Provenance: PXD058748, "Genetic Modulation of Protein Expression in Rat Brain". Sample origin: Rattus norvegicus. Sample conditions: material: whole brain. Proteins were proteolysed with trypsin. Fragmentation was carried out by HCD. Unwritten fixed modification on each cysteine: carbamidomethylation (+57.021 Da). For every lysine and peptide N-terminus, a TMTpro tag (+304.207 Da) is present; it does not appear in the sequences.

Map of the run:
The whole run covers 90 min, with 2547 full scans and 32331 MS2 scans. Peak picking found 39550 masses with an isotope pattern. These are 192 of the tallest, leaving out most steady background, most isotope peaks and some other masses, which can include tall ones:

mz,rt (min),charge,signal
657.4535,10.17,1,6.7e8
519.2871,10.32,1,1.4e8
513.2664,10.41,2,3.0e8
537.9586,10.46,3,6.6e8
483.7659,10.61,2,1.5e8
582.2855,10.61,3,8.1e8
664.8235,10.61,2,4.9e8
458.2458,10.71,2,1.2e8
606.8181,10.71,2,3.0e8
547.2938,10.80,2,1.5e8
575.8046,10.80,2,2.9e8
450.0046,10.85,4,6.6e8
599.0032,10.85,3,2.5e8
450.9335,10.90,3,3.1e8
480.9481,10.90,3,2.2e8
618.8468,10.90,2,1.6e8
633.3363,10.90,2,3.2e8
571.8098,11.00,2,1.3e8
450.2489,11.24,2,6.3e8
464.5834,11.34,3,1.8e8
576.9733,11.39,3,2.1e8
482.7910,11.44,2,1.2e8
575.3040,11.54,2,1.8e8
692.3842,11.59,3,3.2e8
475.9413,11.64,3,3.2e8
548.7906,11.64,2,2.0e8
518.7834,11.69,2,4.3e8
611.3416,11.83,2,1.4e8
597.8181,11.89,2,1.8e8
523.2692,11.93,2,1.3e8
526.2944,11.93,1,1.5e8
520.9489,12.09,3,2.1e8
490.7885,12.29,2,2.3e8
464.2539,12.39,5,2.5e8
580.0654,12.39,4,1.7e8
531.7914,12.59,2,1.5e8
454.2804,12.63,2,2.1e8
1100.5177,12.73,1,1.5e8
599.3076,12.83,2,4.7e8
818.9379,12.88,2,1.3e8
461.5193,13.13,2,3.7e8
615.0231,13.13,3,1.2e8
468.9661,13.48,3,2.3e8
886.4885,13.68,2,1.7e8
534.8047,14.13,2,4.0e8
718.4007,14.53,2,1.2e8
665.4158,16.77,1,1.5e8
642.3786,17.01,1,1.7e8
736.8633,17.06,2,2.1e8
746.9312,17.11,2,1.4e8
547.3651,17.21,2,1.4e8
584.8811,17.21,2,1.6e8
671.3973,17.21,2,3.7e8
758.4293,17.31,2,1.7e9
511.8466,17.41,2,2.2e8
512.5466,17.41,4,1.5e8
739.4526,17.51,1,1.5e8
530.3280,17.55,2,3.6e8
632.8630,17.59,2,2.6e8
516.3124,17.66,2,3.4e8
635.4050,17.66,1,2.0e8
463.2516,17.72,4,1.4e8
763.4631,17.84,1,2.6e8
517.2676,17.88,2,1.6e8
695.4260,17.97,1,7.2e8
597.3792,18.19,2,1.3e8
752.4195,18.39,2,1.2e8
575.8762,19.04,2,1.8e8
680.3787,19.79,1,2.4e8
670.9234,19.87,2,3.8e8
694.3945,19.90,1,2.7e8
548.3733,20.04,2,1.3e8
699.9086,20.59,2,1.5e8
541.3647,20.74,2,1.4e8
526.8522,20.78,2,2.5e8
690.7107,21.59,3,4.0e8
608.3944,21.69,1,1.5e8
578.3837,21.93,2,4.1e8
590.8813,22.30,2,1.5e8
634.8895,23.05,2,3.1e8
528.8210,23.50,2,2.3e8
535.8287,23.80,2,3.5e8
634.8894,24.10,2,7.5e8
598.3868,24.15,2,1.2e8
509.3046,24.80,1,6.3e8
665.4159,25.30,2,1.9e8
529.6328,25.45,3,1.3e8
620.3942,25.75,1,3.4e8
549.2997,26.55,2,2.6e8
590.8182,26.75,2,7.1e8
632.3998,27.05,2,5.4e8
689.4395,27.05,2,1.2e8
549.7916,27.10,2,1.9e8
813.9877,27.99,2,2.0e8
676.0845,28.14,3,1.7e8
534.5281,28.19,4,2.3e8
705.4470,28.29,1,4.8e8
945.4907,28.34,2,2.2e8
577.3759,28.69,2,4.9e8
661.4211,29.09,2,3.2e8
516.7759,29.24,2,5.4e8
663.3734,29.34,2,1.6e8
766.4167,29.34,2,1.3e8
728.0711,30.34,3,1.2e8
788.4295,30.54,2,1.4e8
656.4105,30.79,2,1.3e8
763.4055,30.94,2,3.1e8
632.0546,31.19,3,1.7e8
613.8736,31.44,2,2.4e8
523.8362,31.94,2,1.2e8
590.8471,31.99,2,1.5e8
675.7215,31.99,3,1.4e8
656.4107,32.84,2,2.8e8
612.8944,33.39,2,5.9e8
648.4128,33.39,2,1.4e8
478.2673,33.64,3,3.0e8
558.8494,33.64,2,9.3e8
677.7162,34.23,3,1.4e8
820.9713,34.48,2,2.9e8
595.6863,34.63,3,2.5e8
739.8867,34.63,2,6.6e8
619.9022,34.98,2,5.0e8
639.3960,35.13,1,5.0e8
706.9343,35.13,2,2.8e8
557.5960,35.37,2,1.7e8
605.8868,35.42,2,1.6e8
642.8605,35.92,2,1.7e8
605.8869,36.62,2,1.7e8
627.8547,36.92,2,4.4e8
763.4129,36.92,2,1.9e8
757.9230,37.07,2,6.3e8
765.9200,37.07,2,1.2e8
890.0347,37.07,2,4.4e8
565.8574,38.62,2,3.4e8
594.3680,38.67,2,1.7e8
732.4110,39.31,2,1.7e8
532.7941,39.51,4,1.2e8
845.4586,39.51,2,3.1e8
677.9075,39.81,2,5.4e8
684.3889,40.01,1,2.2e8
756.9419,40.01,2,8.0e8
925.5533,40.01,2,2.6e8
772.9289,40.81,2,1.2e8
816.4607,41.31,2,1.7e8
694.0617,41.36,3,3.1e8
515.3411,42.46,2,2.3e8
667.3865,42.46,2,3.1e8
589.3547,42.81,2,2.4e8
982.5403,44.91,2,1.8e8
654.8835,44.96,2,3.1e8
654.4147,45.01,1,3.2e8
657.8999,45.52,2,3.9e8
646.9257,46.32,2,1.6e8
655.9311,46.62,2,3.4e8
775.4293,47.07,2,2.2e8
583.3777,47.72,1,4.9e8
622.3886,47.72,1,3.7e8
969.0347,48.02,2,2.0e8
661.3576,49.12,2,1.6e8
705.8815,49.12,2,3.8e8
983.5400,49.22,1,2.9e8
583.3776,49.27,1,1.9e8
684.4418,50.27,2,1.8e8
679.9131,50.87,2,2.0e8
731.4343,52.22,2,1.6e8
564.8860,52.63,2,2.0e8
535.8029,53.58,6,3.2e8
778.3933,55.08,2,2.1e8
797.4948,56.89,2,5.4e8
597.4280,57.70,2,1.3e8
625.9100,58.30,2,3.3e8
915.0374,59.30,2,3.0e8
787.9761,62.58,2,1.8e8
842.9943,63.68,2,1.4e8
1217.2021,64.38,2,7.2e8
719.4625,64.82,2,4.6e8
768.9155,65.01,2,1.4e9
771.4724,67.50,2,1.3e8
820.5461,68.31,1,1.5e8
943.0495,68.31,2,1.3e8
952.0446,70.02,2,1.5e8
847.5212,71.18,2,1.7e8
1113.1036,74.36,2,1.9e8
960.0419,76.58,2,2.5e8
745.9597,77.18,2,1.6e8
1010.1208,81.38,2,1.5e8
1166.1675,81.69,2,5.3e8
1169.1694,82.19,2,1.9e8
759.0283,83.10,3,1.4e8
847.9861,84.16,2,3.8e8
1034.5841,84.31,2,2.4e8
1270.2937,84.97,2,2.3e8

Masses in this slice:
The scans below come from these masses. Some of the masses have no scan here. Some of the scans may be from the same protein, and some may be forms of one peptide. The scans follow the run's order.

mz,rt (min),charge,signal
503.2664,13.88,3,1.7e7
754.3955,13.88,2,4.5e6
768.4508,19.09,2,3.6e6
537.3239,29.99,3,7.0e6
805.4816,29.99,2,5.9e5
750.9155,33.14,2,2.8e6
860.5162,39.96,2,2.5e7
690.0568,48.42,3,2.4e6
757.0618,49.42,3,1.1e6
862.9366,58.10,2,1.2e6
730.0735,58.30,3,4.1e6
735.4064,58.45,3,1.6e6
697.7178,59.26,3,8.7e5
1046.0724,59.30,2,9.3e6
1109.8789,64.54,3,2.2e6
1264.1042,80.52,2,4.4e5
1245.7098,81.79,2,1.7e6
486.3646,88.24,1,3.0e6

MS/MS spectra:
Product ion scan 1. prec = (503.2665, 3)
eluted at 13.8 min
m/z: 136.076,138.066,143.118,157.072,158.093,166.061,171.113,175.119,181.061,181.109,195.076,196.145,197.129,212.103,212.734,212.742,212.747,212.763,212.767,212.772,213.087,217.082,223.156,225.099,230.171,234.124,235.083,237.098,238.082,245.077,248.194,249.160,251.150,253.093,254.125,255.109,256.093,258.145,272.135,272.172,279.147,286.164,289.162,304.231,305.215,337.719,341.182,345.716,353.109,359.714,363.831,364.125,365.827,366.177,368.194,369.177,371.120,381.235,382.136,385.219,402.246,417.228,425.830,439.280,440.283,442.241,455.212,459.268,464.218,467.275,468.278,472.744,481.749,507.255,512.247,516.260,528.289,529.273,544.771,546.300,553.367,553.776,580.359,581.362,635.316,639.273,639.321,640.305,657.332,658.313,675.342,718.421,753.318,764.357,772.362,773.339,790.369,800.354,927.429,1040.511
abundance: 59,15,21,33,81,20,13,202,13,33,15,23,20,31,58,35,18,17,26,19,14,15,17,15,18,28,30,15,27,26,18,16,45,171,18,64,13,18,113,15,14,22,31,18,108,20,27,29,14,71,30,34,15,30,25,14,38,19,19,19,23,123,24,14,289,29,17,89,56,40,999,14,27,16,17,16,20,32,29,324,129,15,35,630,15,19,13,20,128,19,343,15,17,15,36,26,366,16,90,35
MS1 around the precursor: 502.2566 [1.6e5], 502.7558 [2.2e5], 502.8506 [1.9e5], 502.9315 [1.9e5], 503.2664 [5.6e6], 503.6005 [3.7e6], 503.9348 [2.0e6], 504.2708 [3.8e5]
Explained peaks: 136.076 imm. Y | 143.118 GL-CO internal | 158.093 y1-NH3 | 171.113 GL internal | 175.119 y1 | 217.082 ES internal | 223.156 LH-CO internal | 225.099 HD-CO internal | 245.077 DE internal | 251.150 LH internal | 253.093 HD internal | 258.145 SGL internal | 272.135 y2-NH3 | 289.162 y2 | 305.215 whole tag | 359.714 b3²⁺ | 364.125 HDE-H2O internal | 366.177 LHD internal | 382.136 HDE internal | 385.219 y3-NH3 | 402.246 y3 | 417.228 b4²⁺ | 440.283 a1 | 442.241 y4-NH3 | 455.212 y8-H2O²⁺ | 459.268 y4 | 464.218 y8²⁺ | 468.278 b1 | 472.744 b5-H2O²⁺ | 481.749 b5²⁺ | 512.247 y9-NH3²⁺ | 516.260 b6-H2O²⁺ | 528.289 y5-H2O | 529.273 y5-NH3 | 544.771 b7-H2O²⁺ | 546.300 y5 | 553.367 a2 | 553.776 b7²⁺ | 581.362 b2 | 657.332 y6-H2O | 658.313 y6-NH3 | 675.342 y6 | 718.421 b3 | 772.362 y7-H2O | 773.339 y7-NH3 | 790.369 y7 | 927.429 y8 | 1040.511 y9
Likeliest peptide: YLHDESGLNR
Certainty: firm, 99%
Not ruled out: none in contention

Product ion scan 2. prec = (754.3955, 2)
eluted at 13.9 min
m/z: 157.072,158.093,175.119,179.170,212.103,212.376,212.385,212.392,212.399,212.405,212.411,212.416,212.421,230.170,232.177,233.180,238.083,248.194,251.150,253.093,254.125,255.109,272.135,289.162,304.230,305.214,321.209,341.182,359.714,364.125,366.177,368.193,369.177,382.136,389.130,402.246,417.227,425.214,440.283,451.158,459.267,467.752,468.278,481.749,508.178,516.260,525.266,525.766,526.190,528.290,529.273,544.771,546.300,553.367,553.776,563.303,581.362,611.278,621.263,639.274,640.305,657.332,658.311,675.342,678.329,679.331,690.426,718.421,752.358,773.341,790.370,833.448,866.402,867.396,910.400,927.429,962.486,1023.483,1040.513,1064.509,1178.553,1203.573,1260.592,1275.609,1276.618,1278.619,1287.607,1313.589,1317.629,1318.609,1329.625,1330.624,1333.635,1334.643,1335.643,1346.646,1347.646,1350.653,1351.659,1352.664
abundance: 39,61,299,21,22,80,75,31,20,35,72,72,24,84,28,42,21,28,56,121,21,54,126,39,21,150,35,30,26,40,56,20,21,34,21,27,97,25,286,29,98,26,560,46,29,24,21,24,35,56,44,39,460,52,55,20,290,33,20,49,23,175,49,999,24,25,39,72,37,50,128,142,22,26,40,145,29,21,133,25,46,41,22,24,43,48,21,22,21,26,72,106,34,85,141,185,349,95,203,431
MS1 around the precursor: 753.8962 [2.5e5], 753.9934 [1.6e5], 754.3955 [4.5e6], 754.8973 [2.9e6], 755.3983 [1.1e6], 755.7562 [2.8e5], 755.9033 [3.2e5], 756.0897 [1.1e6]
The same neutral mass as scan 1, in a different charge state and at about the same time. Recurring here: scan 1's y2, y3, y4, y5, y6, y7, y8 and y9.
Explained peaks: 158.093 y1-NH3 | 175.119 y1 | 251.150 LH internal | 253.093 HD internal | 272.135 y2-NH3 | 289.162 y2 | 305.214 whole tag | 364.125 HDE-H2O internal | 366.177 LHD internal | 382.136 HDE internal | 389.130 DESG internal | 402.246 y3 | 440.283 a1 | 459.267 y4 | 468.278 b1 | 481.749 b5²⁺ | 516.260 b6-H2O²⁺ | 525.266 b6²⁺ | 525.766 b6²⁺ M+1 | 528.290 y5-H2O | 529.273 y5-NH3 | 544.771 b7-H2O²⁺ | 546.300 y5 | 553.367 a2 | 553.776 b7²⁺ | 581.362 b2 | 657.332 y6-H2O | 658.311 y6-NH3 | 675.342 y6 | 690.426 a3 | 718.421 b3 | 773.341 y7-NH3 | 790.370 y7 | 833.448 b4 | 910.400 y8-NH3 | 927.429 y8 | 962.486 b5 | 1023.483 y9-NH3 | 1040.513 y9
Likeliest peptide: YLHDESGLNR
Certainty: firm, 99%
Not ruled out: none in contention

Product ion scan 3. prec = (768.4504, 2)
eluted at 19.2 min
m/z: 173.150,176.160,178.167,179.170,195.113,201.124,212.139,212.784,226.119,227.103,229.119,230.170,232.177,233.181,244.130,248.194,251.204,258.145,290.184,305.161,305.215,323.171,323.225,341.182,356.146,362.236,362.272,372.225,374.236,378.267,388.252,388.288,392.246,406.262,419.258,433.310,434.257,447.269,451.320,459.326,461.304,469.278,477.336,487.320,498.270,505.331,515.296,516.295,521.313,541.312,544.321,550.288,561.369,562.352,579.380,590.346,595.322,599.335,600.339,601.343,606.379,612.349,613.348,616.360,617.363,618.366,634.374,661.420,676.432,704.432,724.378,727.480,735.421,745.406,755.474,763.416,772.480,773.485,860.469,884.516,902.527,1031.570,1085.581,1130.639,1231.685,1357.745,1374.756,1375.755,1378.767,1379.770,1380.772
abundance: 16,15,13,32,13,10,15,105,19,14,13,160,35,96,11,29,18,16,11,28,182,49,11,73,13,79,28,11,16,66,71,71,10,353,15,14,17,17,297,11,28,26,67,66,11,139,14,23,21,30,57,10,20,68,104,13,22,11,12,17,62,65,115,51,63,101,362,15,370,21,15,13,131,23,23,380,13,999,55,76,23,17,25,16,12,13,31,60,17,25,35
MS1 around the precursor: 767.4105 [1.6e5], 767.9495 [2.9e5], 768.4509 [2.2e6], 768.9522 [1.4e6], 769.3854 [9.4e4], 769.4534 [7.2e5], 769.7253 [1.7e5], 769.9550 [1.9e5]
Explained peaks: 195.113 PP internal | 201.124 VE-CO internal | 226.119 PQ internal | 227.103 EP internal | 229.119 VE internal | 305.215 whole tag | 323.171 PPQ internal | 356.146 EEP internal | 378.267 a1 | 406.262 b1 | 433.310 y1-H2O | 451.320 y1 | 477.336 a2 | 487.320 b2-H2O | 505.331 b2 | 561.369 y2-H2O | 562.352 y2-NH3 | 579.380 y2 | 606.379 a3 | 616.360 b3-H2O | 634.374 b3 | 676.432 y3 | 735.421 a4 | 745.406 b4-H2O | 755.474 y4-H2O | 763.416 b4 | 773.485 y4 | 860.469 b5 | 884.516 y5-H2O | 902.527 y5 | 1031.570 y6 | 1085.581 b7 | 1130.639 y7
Likeliest peptide: TVEEPPQK
Certainty: firm, 99%
Not ruled out: none in contention

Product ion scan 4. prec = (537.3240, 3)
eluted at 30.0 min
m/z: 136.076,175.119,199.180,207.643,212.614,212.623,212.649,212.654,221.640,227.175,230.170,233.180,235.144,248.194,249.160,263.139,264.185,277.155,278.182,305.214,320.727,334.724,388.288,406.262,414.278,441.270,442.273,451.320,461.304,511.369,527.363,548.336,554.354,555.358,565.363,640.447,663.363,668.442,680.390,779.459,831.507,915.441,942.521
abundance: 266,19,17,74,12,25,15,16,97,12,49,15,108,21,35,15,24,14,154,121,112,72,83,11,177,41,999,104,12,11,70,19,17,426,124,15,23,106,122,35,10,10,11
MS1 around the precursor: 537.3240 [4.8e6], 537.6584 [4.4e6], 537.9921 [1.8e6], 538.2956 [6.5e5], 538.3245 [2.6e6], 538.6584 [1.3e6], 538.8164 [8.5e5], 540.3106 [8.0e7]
Explained peaks: 136.076 imm. Y | 199.180 II-CO internal | 221.640 b1²⁺ | 227.175 II internal | 235.144 YV-CO internal | 249.160 IY-CO internal | 263.139 YV internal | 277.155 IY internal | 278.182 b2²⁺ | 305.214 whole tag | 334.724 b3²⁺ | 414.278 a1 | 442.273 b1 | 451.320 y1 | 527.363 a2 | 548.336 y2-NH3 | 555.358 b2 | 565.363 y2 | 640.447 a3 | 663.363 y3-NH3 | 668.442 b3 | 680.390 y3 | 779.459 y4 | 831.507 b4 | 942.521 y5
Likeliest peptide: HIIYVDNK
Certainty: firm, 99%
Not ruled out: none in contention

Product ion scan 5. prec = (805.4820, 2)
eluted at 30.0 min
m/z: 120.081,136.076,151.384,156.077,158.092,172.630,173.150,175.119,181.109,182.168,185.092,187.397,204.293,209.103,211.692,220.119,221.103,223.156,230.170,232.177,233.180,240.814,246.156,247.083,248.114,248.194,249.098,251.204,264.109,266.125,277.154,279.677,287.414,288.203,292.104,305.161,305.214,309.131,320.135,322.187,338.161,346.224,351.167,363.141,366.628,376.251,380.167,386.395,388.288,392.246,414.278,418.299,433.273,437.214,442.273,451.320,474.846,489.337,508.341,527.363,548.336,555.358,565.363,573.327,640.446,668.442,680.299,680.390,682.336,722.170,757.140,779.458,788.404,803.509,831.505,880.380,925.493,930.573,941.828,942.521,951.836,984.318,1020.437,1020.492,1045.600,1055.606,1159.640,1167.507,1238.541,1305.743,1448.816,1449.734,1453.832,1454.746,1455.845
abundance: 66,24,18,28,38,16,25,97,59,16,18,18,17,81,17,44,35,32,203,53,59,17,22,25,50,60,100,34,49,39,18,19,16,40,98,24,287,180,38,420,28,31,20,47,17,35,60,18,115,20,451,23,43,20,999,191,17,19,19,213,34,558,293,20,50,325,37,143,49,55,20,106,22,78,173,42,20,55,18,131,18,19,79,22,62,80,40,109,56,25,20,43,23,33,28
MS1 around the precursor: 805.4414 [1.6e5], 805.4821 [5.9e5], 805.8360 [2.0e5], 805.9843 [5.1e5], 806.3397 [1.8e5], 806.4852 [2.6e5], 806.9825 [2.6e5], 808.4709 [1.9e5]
The same neutral mass as scan 4, in a different charge state and at about the same time. Shared peaks include scan 4's b2, b3, b4, y1, y2, y3, y4 and y5.
Explained peaks: 136.076 imm. Y | 277.154 IY internal | 305.214 whole tag | 414.278 a1 | 442.273 b1 | 451.320 y1 | 527.363 a2 | 548.336 y2-NH3 | 555.358 b2 | 565.363 y2 | 640.446 a3 | 668.442 b3 | 680.390 y3 | 779.458 y4 | 803.509 a4 | 831.505 b4 | 925.493 y5-NH3 | 930.573 b5 | 942.521 y5 | 1045.600 b6 | 1055.606 y6 | 1159.640 b7
Likeliest peptide: HIIYVDNK
Certainty: firm, 99%
Not ruled out: none in contention

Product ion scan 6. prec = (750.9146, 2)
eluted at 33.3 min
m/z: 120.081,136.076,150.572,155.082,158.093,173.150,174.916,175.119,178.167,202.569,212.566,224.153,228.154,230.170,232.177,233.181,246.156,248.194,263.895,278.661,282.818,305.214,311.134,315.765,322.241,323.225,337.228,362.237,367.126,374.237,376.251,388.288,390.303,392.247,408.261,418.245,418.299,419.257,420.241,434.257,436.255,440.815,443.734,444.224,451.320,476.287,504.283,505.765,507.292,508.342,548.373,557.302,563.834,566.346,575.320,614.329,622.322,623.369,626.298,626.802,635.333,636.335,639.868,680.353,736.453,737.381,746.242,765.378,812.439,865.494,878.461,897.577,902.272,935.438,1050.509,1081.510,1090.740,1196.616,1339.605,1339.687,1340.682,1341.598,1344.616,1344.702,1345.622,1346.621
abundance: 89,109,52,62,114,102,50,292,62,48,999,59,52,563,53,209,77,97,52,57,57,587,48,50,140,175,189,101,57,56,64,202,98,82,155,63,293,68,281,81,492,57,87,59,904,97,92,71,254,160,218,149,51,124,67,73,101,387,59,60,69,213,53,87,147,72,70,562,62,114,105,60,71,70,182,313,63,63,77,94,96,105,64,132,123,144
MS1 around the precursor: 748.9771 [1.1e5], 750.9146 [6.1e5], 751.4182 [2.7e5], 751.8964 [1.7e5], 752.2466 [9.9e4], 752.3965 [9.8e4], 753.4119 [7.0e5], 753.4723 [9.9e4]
Explained peaks: 305.214 whole tag | 408.261 a1 | 436.255 b1 | 451.320 y1 | 507.292 b2 | 566.346 y2 | 623.369 y3 | 636.335 b3 | 736.453 y4 | 737.381 a4 | 765.378 b4 | 865.494 y5 | 878.461 b5 | 1050.509 b7
Likeliest peptide: MAEEIGDK
Certainty: firm, 99%
Not ruled out: none in contention
Likely interfering peptide: DSQGENMFLR [z=2] - 175.119 y1 | 635.333 b3 | 680.353 y5 | 935.438 b6 | 1081.510 y9

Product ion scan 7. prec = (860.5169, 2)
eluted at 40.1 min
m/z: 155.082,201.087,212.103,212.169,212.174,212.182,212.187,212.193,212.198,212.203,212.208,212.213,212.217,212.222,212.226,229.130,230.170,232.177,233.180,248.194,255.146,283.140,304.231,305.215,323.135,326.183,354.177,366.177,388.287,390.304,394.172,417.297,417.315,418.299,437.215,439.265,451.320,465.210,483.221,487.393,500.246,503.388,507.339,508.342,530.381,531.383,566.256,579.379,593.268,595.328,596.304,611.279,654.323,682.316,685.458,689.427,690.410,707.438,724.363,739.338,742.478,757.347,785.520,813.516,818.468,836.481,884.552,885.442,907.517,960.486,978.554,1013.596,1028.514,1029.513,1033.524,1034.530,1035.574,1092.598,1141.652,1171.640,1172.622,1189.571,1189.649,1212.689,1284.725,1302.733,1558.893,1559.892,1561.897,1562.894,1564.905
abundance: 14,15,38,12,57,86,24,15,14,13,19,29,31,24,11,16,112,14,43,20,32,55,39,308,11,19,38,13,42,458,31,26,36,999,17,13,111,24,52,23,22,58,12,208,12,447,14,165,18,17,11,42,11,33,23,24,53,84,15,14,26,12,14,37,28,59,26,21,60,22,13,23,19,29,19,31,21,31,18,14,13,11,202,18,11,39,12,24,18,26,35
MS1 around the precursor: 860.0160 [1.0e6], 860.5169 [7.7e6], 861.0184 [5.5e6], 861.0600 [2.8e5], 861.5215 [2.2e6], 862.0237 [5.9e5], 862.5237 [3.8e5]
Explained peaks: 155.082 PG internal | 201.087 AE internal | 212.103 PGG internal | 283.140 PGGA internal | 305.215 whole tag | 354.177 PGGAA internal | 390.304 a1 | 418.299 b1 | 451.320 y1 | 483.221 PGGAAE internal | 503.388 a2 | 508.342 y2 | 531.383 b2 | 579.379 y3 | 595.328 y10²⁺ | 685.458 b4 | 689.427 y4-H2O | 690.410 y4-NH3 | 707.438 y4 | 742.478 b5 | 785.520 a6 | 813.516 b6 | 818.468 y5-H2O | 836.481 y5 | 884.552 b7 | 907.517 y6 | 978.554 y7 | 1013.596 b8 | 1035.574 y8 | 1092.598 y9 | 1141.652 b9 | 1171.640 y10-H2O | 1172.622 y10-NH3 | 1189.649 y10 | 1212.689 b10 | 1284.725 y11-H2O | 1302.733 y11
Likeliest peptide: ILPGGAAEQAGK
Certainty: firm, 99%
Not ruled out: none in contention

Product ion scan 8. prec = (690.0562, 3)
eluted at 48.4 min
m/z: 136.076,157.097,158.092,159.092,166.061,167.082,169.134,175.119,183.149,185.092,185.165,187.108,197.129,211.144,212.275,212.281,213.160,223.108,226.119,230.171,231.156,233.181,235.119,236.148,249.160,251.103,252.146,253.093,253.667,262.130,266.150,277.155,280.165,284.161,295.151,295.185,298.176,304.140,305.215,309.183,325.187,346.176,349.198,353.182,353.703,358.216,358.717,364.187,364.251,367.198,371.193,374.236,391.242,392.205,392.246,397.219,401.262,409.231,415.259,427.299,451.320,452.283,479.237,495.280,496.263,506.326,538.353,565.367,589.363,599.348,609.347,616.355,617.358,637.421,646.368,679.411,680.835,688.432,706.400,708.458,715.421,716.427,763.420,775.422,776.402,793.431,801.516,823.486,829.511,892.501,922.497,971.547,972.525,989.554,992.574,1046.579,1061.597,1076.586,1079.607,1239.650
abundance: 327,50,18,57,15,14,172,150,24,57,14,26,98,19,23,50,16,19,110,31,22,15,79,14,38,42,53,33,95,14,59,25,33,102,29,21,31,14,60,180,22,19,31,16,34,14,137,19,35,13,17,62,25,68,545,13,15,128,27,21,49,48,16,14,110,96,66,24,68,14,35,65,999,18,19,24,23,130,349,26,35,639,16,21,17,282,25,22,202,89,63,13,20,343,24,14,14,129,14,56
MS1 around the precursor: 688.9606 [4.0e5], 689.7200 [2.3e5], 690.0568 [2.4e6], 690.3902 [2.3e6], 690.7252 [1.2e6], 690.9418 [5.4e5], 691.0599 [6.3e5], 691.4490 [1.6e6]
Explained peaks: 136.076 imm. Y | 157.097 SP-CO internal | 158.092 y1-NH3 | 167.082 SP-H2O internal | 169.134 PV-CO internal | 175.119 y1 | 183.149 PL-CO internal | 185.092 SP internal | 185.165 VL-CO internal | 187.108 VS internal | 197.129 PV internal | 211.144 PL internal | 213.160 VL internal | 223.108 YS-CO internal | 226.119 PQ internal | 235.119 PH internal | 249.160 LY-CO internal | 251.103 YS internal | 266.150 SPV-H2O internal | 277.155 LY internal | 280.165 SPL-H2O internal | 284.161 SPV internal | 295.151 y2-NH3 | 298.176 SPL internal | 305.215 whole tag | 325.187 PQV internal | 346.176 LYS-H2O internal | 353.703 y6²⁺ | 364.187 LYS internal | 364.251 a1 | 371.193 SPVS internal | 392.205 y3-NH3 | 392.246 b1 | 397.219 y7²⁺ | 409.231 y3 | 479.237 y4-NH3 | 495.280 y9²⁺ | 496.263 y4 | 589.363 a3 | 599.348 b3-H2O | 609.347 y5 | 617.358 b3 | 688.432 a4 | 706.400 y6 | 716.427 b4 | 775.422 y7-H2O | 776.402 y7-NH3 | 793.431 y7 | 801.516 a5 | 829.511 b5 | 892.501 y8 | 971.547 y9-H2O | 972.525 y9-NH3 | 989.554 y9 | 992.574 b6 | 1061.597 b7-H2O | 1076.586 y10 | 1079.607 b7 | 1239.650 y11
Likeliest peptide: SPQVLYSPVSPLSPHR
Certainty: firm, 99%
Not ruled out: none in contention

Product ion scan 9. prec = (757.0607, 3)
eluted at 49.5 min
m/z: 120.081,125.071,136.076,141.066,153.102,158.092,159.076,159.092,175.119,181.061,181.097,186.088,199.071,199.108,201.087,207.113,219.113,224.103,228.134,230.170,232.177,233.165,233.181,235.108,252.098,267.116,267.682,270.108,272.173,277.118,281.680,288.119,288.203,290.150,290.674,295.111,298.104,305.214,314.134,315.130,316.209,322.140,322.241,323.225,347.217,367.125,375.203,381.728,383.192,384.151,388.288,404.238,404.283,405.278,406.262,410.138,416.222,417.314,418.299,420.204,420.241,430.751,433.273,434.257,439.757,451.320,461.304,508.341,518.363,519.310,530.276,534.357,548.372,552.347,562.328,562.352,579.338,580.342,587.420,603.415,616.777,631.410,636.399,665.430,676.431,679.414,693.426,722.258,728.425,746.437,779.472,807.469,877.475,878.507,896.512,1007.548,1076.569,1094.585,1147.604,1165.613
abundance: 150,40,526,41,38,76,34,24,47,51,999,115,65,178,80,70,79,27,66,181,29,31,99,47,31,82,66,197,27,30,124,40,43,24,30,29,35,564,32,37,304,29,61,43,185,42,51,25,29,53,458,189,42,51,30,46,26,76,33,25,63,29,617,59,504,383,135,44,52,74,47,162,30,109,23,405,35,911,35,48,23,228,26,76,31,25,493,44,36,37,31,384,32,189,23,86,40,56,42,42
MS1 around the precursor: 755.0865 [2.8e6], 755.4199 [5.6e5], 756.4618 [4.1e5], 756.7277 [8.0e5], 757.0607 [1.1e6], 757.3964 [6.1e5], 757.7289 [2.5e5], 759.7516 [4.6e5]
Explained peaks: 120.081 imm. F | 136.076 imm. Y | 270.108 AES-H2O internal | 288.119 AES internal | 305.214 whole tag | 315.130 NAE internal | 322.140 SAY internal | 375.203 FLN internal | 405.278 a1 | 433.273 b1 | 451.320 y1 | 552.347 a2 | 562.328 b2-H2O | 580.342 b2 | 665.430 a3 | 679.414 y3 | 693.426 b3 | 779.472 a4 | 807.469 b4 | 877.475 y5-CH4SO | 878.507 b5 | 1007.548 b6 | 1076.569 b7-H2O | 1094.585 b7 | 1147.604 b8-H2O | 1165.613 b8
Likeliest peptide: QFLNAESAYM(ox)DPMK
Certainty: fair, 80%
Not ruled out: QFLNAESAYMDPM(ox)K [speculative, 5%]
Too few site-determining ions to place the modification firmly.

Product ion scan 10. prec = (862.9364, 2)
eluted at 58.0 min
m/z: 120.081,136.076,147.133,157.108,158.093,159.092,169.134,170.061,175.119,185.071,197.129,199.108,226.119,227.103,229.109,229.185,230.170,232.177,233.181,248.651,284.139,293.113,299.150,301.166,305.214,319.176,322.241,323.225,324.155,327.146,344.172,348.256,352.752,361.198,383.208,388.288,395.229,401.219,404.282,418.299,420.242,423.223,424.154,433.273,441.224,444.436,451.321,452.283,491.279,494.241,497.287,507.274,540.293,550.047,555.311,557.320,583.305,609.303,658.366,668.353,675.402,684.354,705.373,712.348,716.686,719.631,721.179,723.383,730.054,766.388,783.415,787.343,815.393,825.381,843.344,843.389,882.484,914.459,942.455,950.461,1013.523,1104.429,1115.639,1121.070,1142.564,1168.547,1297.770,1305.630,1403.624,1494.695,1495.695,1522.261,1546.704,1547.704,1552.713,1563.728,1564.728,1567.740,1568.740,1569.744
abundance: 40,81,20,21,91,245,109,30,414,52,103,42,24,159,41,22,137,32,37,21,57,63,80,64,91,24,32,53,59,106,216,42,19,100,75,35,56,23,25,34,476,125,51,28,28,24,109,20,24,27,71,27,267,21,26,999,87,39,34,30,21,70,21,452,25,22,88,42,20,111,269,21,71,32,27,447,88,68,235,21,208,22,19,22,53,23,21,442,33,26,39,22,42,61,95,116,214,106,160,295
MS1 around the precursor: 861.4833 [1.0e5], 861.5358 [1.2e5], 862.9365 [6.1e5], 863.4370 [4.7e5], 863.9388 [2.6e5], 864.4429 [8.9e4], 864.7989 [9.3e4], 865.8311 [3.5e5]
Explained peaks: 136.076 imm. Y | 157.108 y1-H2O | 158.093 y1-NH3 | 159.092 imm. W | 169.134 VP-CO internal | 175.119 y1 | 197.129 VP internal | 199.108 PE-CO internal | 227.103 PE internal | 293.113 YE internal | 305.214 whole tag | 324.155 PEP internal | 344.172 y2-NH3 | 361.198 y2 | 383.208 y6-H2O²⁺ | 420.242 b1 | 423.223 VPEP internal | 424.154 YEM internal | 540.293 y4-NH3 | 555.311 a2 | 557.320 y4 | 583.305 b2 | 609.303 PEPVW internal | 668.353 y5-H2O | 684.354 a3 | 712.348 b3 | 766.388 y6-NH3 | 783.415 y6 | 815.393 a4 | 825.381 b4-H2O | 843.389 b4 | 882.484 y7 | 914.459 a5 | 942.455 b5 | 1013.523 y8 | 1142.564 y9 | 1168.547 b7 | 1305.630 y10
Likeliest peptide: DYEMVPEPVWR
Certainty: firm, 99%
Not ruled out: none in contention

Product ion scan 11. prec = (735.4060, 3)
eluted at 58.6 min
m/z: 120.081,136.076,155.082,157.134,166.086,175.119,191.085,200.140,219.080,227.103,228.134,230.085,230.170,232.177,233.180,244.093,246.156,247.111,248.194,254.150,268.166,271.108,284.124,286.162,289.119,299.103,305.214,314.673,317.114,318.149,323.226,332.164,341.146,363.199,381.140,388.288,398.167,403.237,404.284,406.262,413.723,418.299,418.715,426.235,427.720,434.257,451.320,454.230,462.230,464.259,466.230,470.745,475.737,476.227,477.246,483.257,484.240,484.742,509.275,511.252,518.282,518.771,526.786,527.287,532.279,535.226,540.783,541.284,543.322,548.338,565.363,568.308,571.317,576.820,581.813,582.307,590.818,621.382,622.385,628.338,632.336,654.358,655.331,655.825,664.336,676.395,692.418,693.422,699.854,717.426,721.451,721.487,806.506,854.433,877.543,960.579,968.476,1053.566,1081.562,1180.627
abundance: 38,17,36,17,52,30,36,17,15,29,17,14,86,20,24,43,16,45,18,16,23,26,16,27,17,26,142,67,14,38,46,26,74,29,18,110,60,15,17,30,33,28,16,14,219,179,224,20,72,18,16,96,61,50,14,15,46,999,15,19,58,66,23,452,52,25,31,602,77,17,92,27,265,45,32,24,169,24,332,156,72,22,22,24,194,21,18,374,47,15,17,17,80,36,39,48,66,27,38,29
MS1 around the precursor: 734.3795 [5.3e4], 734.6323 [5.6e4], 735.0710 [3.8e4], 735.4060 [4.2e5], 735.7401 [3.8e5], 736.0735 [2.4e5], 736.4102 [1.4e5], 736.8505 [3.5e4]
Explained peaks: 155.082 GP internal | 191.085 M(ox)A-CO internal | 200.140 NI-CO internal | 219.080 M(ox)A internal | 227.103 PE internal | 228.134 NI internal | 244.093 EN internal | 247.111 VM(ox) internal | 284.124 GPE internal | 286.162 b2²⁺ | 305.214 whole tag | 314.673 b3²⁺ | 318.149 VM(ox)A internal | 332.164 M(ox)AI internal | 341.146 PEN internal | 363.199 b4²⁺ | 398.167 GPEN internal | 406.262 a1 | 418.715 b5-H2O²⁺ | 427.720 b5²⁺ | 434.257 b1 | 451.320 y1 | 454.230 PENI internal | 475.737 b6-H2O²⁺ | 476.227 b6-NH3²⁺ | 484.742 b6²⁺ | 532.279 b7-H2O²⁺ | 541.284 b7²⁺ | 543.322 a2 | 548.338 y2-NH3 | 565.363 y2 | 571.317 b2 | 581.813 b8-H2O²⁺ | 582.307 b8-NH3²⁺ | 590.818 b8²⁺ | 622.385 y3 | 628.338 b3 | 655.331 b9-H2O²⁺ | 655.825 b9-NH3²⁺ | 664.336 b9²⁺ | 676.395 y4-NH3 | 693.422 y4 | 699.854 b10²⁺ | 806.506 y5 | 854.433 b5 | 877.543 y6 | 960.579 y7-CH4SO | 968.476 b6 | 1053.566 a7 | 1081.562 b7 | 1180.627 b8
Likeliest peptide: EHGPENIVM(ox)AIAGNK
Certainty: firm, 99%
Not ruled out: none in contention

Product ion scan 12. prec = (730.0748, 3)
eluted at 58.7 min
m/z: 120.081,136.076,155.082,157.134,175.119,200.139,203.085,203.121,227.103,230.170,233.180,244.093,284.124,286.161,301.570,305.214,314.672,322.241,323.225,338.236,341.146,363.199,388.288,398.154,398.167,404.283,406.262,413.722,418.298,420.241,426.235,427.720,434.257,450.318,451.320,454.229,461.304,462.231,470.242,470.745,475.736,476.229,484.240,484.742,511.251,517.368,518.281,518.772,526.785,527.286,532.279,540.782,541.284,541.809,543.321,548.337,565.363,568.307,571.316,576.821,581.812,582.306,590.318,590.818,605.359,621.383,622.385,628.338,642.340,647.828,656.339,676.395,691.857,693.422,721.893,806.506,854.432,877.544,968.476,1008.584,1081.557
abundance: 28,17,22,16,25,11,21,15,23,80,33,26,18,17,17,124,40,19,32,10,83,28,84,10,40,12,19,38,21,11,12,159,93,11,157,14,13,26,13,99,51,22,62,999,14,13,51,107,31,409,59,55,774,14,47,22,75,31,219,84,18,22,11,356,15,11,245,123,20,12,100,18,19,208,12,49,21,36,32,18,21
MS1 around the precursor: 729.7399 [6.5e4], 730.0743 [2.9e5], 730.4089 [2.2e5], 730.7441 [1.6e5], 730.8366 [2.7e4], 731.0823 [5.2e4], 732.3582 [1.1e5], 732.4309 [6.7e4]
Against scan 11, this peptide measures about 15.99 Da lighter. The peaks in common include scan 11's b7²⁺, b8²⁺, y1, y2, y3, y4, y5 and y6. Shifted by that mass, divided by the ion's charge: scan 11's b9²⁺ to 656.339, b10²⁺ to 691.857.
Explained peaks: 155.082 GP internal | 203.085 MA internal | 227.103 PE internal | 244.093 EN internal | 284.124 GPE internal | 286.161 b2²⁺ | 305.214 whole tag | 314.672 b3²⁺ | 341.146 PEN internal | 363.199 b4²⁺ | 398.167 GPEN internal | 406.262 a1 | 427.720 b5²⁺ | 434.257 b1 | 451.320 y1 | 454.229 PENI internal | 475.736 b6-H2O²⁺ | 476.229 b6-NH3²⁺ | 484.742 b6²⁺ | 532.279 b7-H2O²⁺ | 541.284 b7²⁺ | 543.321 a2 | 548.337 y2-NH3 | 565.363 y2 | 571.316 b2 | 581.812 b8-H2O²⁺ | 582.306 b8-NH3²⁺ | 590.818 b8²⁺ | 605.359 y3-NH3 | 622.385 y3 | 628.338 b3 | 647.828 b9-NH3²⁺ | 656.339 b9²⁺ | 676.395 y4-NH3 | 691.857 b10²⁺ | 693.422 y4 | 806.506 y5 | 854.432 b5 | 877.544 y6 | 968.476 b6 | 1008.584 y7 | 1081.557 b7
Likeliest peptide: EHGPENIVMAIAGNK
Certainty: firm, 99%
Not ruled out: none in contention

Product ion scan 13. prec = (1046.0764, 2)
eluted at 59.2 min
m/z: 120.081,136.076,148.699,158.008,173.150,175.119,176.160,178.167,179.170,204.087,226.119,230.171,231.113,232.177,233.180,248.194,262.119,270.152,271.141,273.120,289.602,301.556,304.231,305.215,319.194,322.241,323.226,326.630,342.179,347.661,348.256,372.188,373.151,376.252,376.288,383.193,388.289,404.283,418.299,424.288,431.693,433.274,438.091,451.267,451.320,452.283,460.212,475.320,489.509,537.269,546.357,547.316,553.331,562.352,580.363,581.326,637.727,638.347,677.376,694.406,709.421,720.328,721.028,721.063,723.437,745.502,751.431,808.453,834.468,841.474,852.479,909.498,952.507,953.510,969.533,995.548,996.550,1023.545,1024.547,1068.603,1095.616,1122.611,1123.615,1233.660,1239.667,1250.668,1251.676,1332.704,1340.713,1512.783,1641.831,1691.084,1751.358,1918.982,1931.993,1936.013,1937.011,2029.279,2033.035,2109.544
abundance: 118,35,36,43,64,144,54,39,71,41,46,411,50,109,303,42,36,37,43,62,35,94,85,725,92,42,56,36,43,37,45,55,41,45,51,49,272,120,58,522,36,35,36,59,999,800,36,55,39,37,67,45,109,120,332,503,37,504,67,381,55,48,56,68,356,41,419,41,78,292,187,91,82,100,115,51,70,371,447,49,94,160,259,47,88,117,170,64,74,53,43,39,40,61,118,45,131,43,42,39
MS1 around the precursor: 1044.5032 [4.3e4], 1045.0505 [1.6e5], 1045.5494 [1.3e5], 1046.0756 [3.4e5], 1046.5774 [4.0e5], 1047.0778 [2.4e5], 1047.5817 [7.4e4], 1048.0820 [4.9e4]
Explained peaks: 120.081 imm. F | 262.119 FN internal | 271.141 GNV internal | 273.120 TGN internal | 305.215 whole tag | 342.179 NVQ internal | 372.188 TGNV internal | 424.288 a1 | 451.320 y1 | 452.283 b1 | 553.331 a2 | 562.352 y2-H2O | 580.363 y2 | 581.326 b2 | 638.347 b3 | 677.376 y3-NH3 | 694.406 y3 | 723.437 a4 | 751.431 b4 | 834.468 b5-H2O | 841.474 y4 | 852.479 b5 | 909.498 b6 | 952.507 y5-NH3 | 969.533 y5 | 995.548 a7 | 1023.545 b7 | 1024.547 b7 M+1 | 1068.603 y6 | 1122.611 b8 | 1239.667 y8 | 1250.668 b9 | 1251.676 b9 M+1 | 1340.713 y9
Likeliest peptide: FEGLTGNVQFNEK
Certainty: firm, 99%
Not ruled out: none in contention

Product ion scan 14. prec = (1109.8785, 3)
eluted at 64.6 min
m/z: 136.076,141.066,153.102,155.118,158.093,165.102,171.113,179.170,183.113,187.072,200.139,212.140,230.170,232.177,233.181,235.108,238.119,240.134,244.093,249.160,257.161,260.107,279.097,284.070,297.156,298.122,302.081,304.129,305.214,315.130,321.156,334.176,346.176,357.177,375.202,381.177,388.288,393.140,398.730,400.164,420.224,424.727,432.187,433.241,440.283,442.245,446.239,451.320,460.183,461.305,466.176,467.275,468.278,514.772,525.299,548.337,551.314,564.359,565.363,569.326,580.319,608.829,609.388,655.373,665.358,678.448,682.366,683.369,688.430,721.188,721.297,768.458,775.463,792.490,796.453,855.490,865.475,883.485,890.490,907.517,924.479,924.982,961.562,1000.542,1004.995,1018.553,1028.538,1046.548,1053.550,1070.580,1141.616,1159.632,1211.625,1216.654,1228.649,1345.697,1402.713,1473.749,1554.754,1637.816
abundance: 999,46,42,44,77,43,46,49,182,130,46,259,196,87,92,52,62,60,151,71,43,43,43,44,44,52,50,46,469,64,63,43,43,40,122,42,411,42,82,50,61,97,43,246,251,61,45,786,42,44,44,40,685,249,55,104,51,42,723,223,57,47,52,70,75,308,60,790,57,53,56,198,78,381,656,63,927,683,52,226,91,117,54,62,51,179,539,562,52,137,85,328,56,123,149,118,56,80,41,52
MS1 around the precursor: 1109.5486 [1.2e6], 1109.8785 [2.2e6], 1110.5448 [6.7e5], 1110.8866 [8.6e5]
Explained peaks: 136.076 imm. Y | 171.113 IG internal | 187.072 GE internal | 235.108 AY internal | 244.093 GEG internal | 260.107 VC internal | 279.097 YD internal | 305.214 whole tag | 315.130 GEGA internal | 334.176 YIG internal | 357.177 IGEG internal | 393.140 YDN internal | 440.283 a1 | 451.320 y1 | 468.278 b1 | 548.337 y2-NH3 | 551.314 b2-H2O | 565.363 y2 | 569.326 b2 | 655.373 a3 | 665.358 b3-H2O | 678.448 y3 | 683.369 b3 | 768.458 a4 | 775.463 y4-NH3 | 792.490 y4 | 796.453 b4 | 855.490 a5 | 865.475 b5-H2O | 883.485 b5 | 890.490 y5-NH3 | 907.517 y5 | 1018.553 a6 | 1028.538 b6-H2O | 1046.548 b6 | 1053.550 y6-NH3 | 1070.580 y6 | 1141.616 y7 | 1159.632 b7 | 1211.625 y8-NH3 | 1216.654 b8 | 1228.649 y8 | 1345.697 b9 | 1402.713 b10 | 1473.749 b11
Likeliest peptide: YTNLSYIGEGAYGM(ox)VCSAYDNLNK
Certainty: firm, 99%
Not ruled out: none in contention

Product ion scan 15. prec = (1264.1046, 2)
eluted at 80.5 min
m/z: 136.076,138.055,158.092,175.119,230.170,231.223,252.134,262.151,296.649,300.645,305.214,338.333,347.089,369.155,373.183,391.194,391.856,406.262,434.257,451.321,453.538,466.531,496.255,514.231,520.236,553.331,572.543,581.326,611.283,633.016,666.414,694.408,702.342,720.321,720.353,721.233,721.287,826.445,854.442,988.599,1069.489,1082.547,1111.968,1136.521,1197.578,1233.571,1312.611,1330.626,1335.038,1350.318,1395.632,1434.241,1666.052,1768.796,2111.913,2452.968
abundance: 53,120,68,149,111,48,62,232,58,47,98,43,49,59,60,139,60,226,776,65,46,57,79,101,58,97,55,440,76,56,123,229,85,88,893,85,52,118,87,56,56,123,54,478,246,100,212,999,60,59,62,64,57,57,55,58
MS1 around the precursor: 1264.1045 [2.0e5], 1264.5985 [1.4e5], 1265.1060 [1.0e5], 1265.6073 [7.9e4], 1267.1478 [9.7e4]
Explained peaks: 158.092 y1-NH3 | 175.119 y1 | 252.134 PPG internal | 262.151 y2 | 305.214 whole tag | 373.183 y3-H2O | 391.194 y3 | 406.262 a1 | 434.257 b1 | 496.255 PPGPF internal | 514.231 PGPFD internal | 520.236 y4 | 553.331 a2 | 581.326 b2 | 611.283 PPGPFD internal | 666.414 a3 | 694.408 b3 | 702.342 y6-H2O | 720.353 y6 | 826.445 a4 | 854.442 b4 | 1082.547 b6 | 1136.521 y10 | 1197.578 b7 | 1233.571 y11 | 1312.611 y12-H2O | 1330.626 y12
Likeliest peptide: EFLCLDDPPGPFDSLEESR
Certainty: firm, 99%
Not ruled out: none in contention

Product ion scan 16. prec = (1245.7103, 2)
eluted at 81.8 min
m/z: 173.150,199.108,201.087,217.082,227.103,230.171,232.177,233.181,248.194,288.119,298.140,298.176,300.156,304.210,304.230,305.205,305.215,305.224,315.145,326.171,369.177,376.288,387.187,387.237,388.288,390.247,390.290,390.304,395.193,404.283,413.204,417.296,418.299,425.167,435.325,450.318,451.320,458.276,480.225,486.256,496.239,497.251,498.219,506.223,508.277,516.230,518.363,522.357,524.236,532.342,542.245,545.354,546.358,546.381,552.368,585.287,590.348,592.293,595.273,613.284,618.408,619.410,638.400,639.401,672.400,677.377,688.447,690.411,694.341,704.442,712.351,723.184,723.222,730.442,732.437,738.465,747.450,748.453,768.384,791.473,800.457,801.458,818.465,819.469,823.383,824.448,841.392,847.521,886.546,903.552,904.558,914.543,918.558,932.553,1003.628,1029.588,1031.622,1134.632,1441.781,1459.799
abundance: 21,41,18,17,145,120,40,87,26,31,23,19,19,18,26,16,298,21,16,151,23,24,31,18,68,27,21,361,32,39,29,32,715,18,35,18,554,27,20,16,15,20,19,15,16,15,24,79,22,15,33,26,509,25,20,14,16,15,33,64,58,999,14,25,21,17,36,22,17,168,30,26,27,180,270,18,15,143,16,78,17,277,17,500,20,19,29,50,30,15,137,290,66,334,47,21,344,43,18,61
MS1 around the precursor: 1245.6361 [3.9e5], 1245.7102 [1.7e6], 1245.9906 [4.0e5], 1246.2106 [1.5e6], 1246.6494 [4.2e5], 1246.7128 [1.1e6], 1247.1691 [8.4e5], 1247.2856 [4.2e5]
Explained peaks: 199.108 PE-CO internal | 201.087 EA internal | 217.082 SE internal | 227.103 PE internal | 288.119 SEA internal | 298.140 EPA internal | 300.156 EAV internal | 305.215 whole tag | 315.145 QW internal | 326.171 VPE internal | 387.187 VSEA internal | 390.304 a1 | 413.204 PEVS internal | 418.299 b1 | 451.320 y1 | 518.363 a2 | 522.357 y2 | 542.245 PEVSE internal | 546.358 b2 | 613.284 PEVSEA internal | 619.410 y3 | 704.442 a3 | 730.442 y4-H2O | 732.437 b3 | 748.453 y4 | 791.473 a4 | 801.458 b4-H2O | 819.469 b4 | 847.521 y5 | 904.558 a5 | 914.543 b5-H2O | 918.558 y6 | 932.553 b5 | 1003.628 a6 | 1029.588 y7-H2O | 1031.622 b6 | 1134.632 y8 | 1441.781 y11-H2O | 1459.799 y11
Likeliest peptide: IQWSIVPEVSEAVEPAK
Certainty: firm, 99%
Not ruled out: none in contention

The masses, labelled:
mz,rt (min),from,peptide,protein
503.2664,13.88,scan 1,YLHDESGLNR,Septin2
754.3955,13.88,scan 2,YLHDESGLNR,Septin2
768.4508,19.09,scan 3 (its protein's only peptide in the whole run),TVEEPPQK,Htatsf1 (rests on one peptide)
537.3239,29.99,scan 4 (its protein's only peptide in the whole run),HIIYVDNK,Acsl4 (rests on one peptide)
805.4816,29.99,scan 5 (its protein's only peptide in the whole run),HIIYVDNK,Acsl4 (rests on one peptide)
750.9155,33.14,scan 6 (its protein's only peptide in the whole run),MAEEIGDK,Atrx (rests on one peptide)
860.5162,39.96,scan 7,ILPGGAAEQAGK,Bsn
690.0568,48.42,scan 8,SPQVLYSPVSPLSPHR,Bsn
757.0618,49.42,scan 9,QFLNAESAYM(ox)DPMK (site uncertain),Bsn
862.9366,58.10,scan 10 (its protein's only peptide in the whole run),DYEMVPEPVWR,Usp32 (rests on one peptide)
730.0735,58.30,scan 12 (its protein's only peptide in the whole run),EHGPENIVMAIAGNK,Rab31 (rests on one peptide)
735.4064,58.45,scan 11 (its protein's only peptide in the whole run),EHGPENIVM(ox)AIAGNK,Rab31 (rests on one peptide)
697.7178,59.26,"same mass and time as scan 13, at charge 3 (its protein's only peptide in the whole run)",FEGLTGNVQFNEK,Gria1 (rests on one peptide)
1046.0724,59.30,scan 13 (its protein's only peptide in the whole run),FEGLTGNVQFNEK,Gria1 (rests on one peptide)
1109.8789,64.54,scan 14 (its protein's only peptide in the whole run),YTNLSYIGEGAYGM(ox)VCSAYDNLNK,Mapk1 (rests on one peptide)
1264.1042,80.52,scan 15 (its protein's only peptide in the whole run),EFLCLDDPPGPFDSLEESR,Snx16 (rests on one peptide)
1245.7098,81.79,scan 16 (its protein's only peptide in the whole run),IQWSIVPEVSEAVEPAK,Gramd4 (rests on one peptide)
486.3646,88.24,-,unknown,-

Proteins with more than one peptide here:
- Scans 7, 8 and 9: 3 peptides of Protein bassoon (Bsn, O88778). These scans cover residues 1285-1298, 2784-2799 and 3911-3922 of its 3938 residues.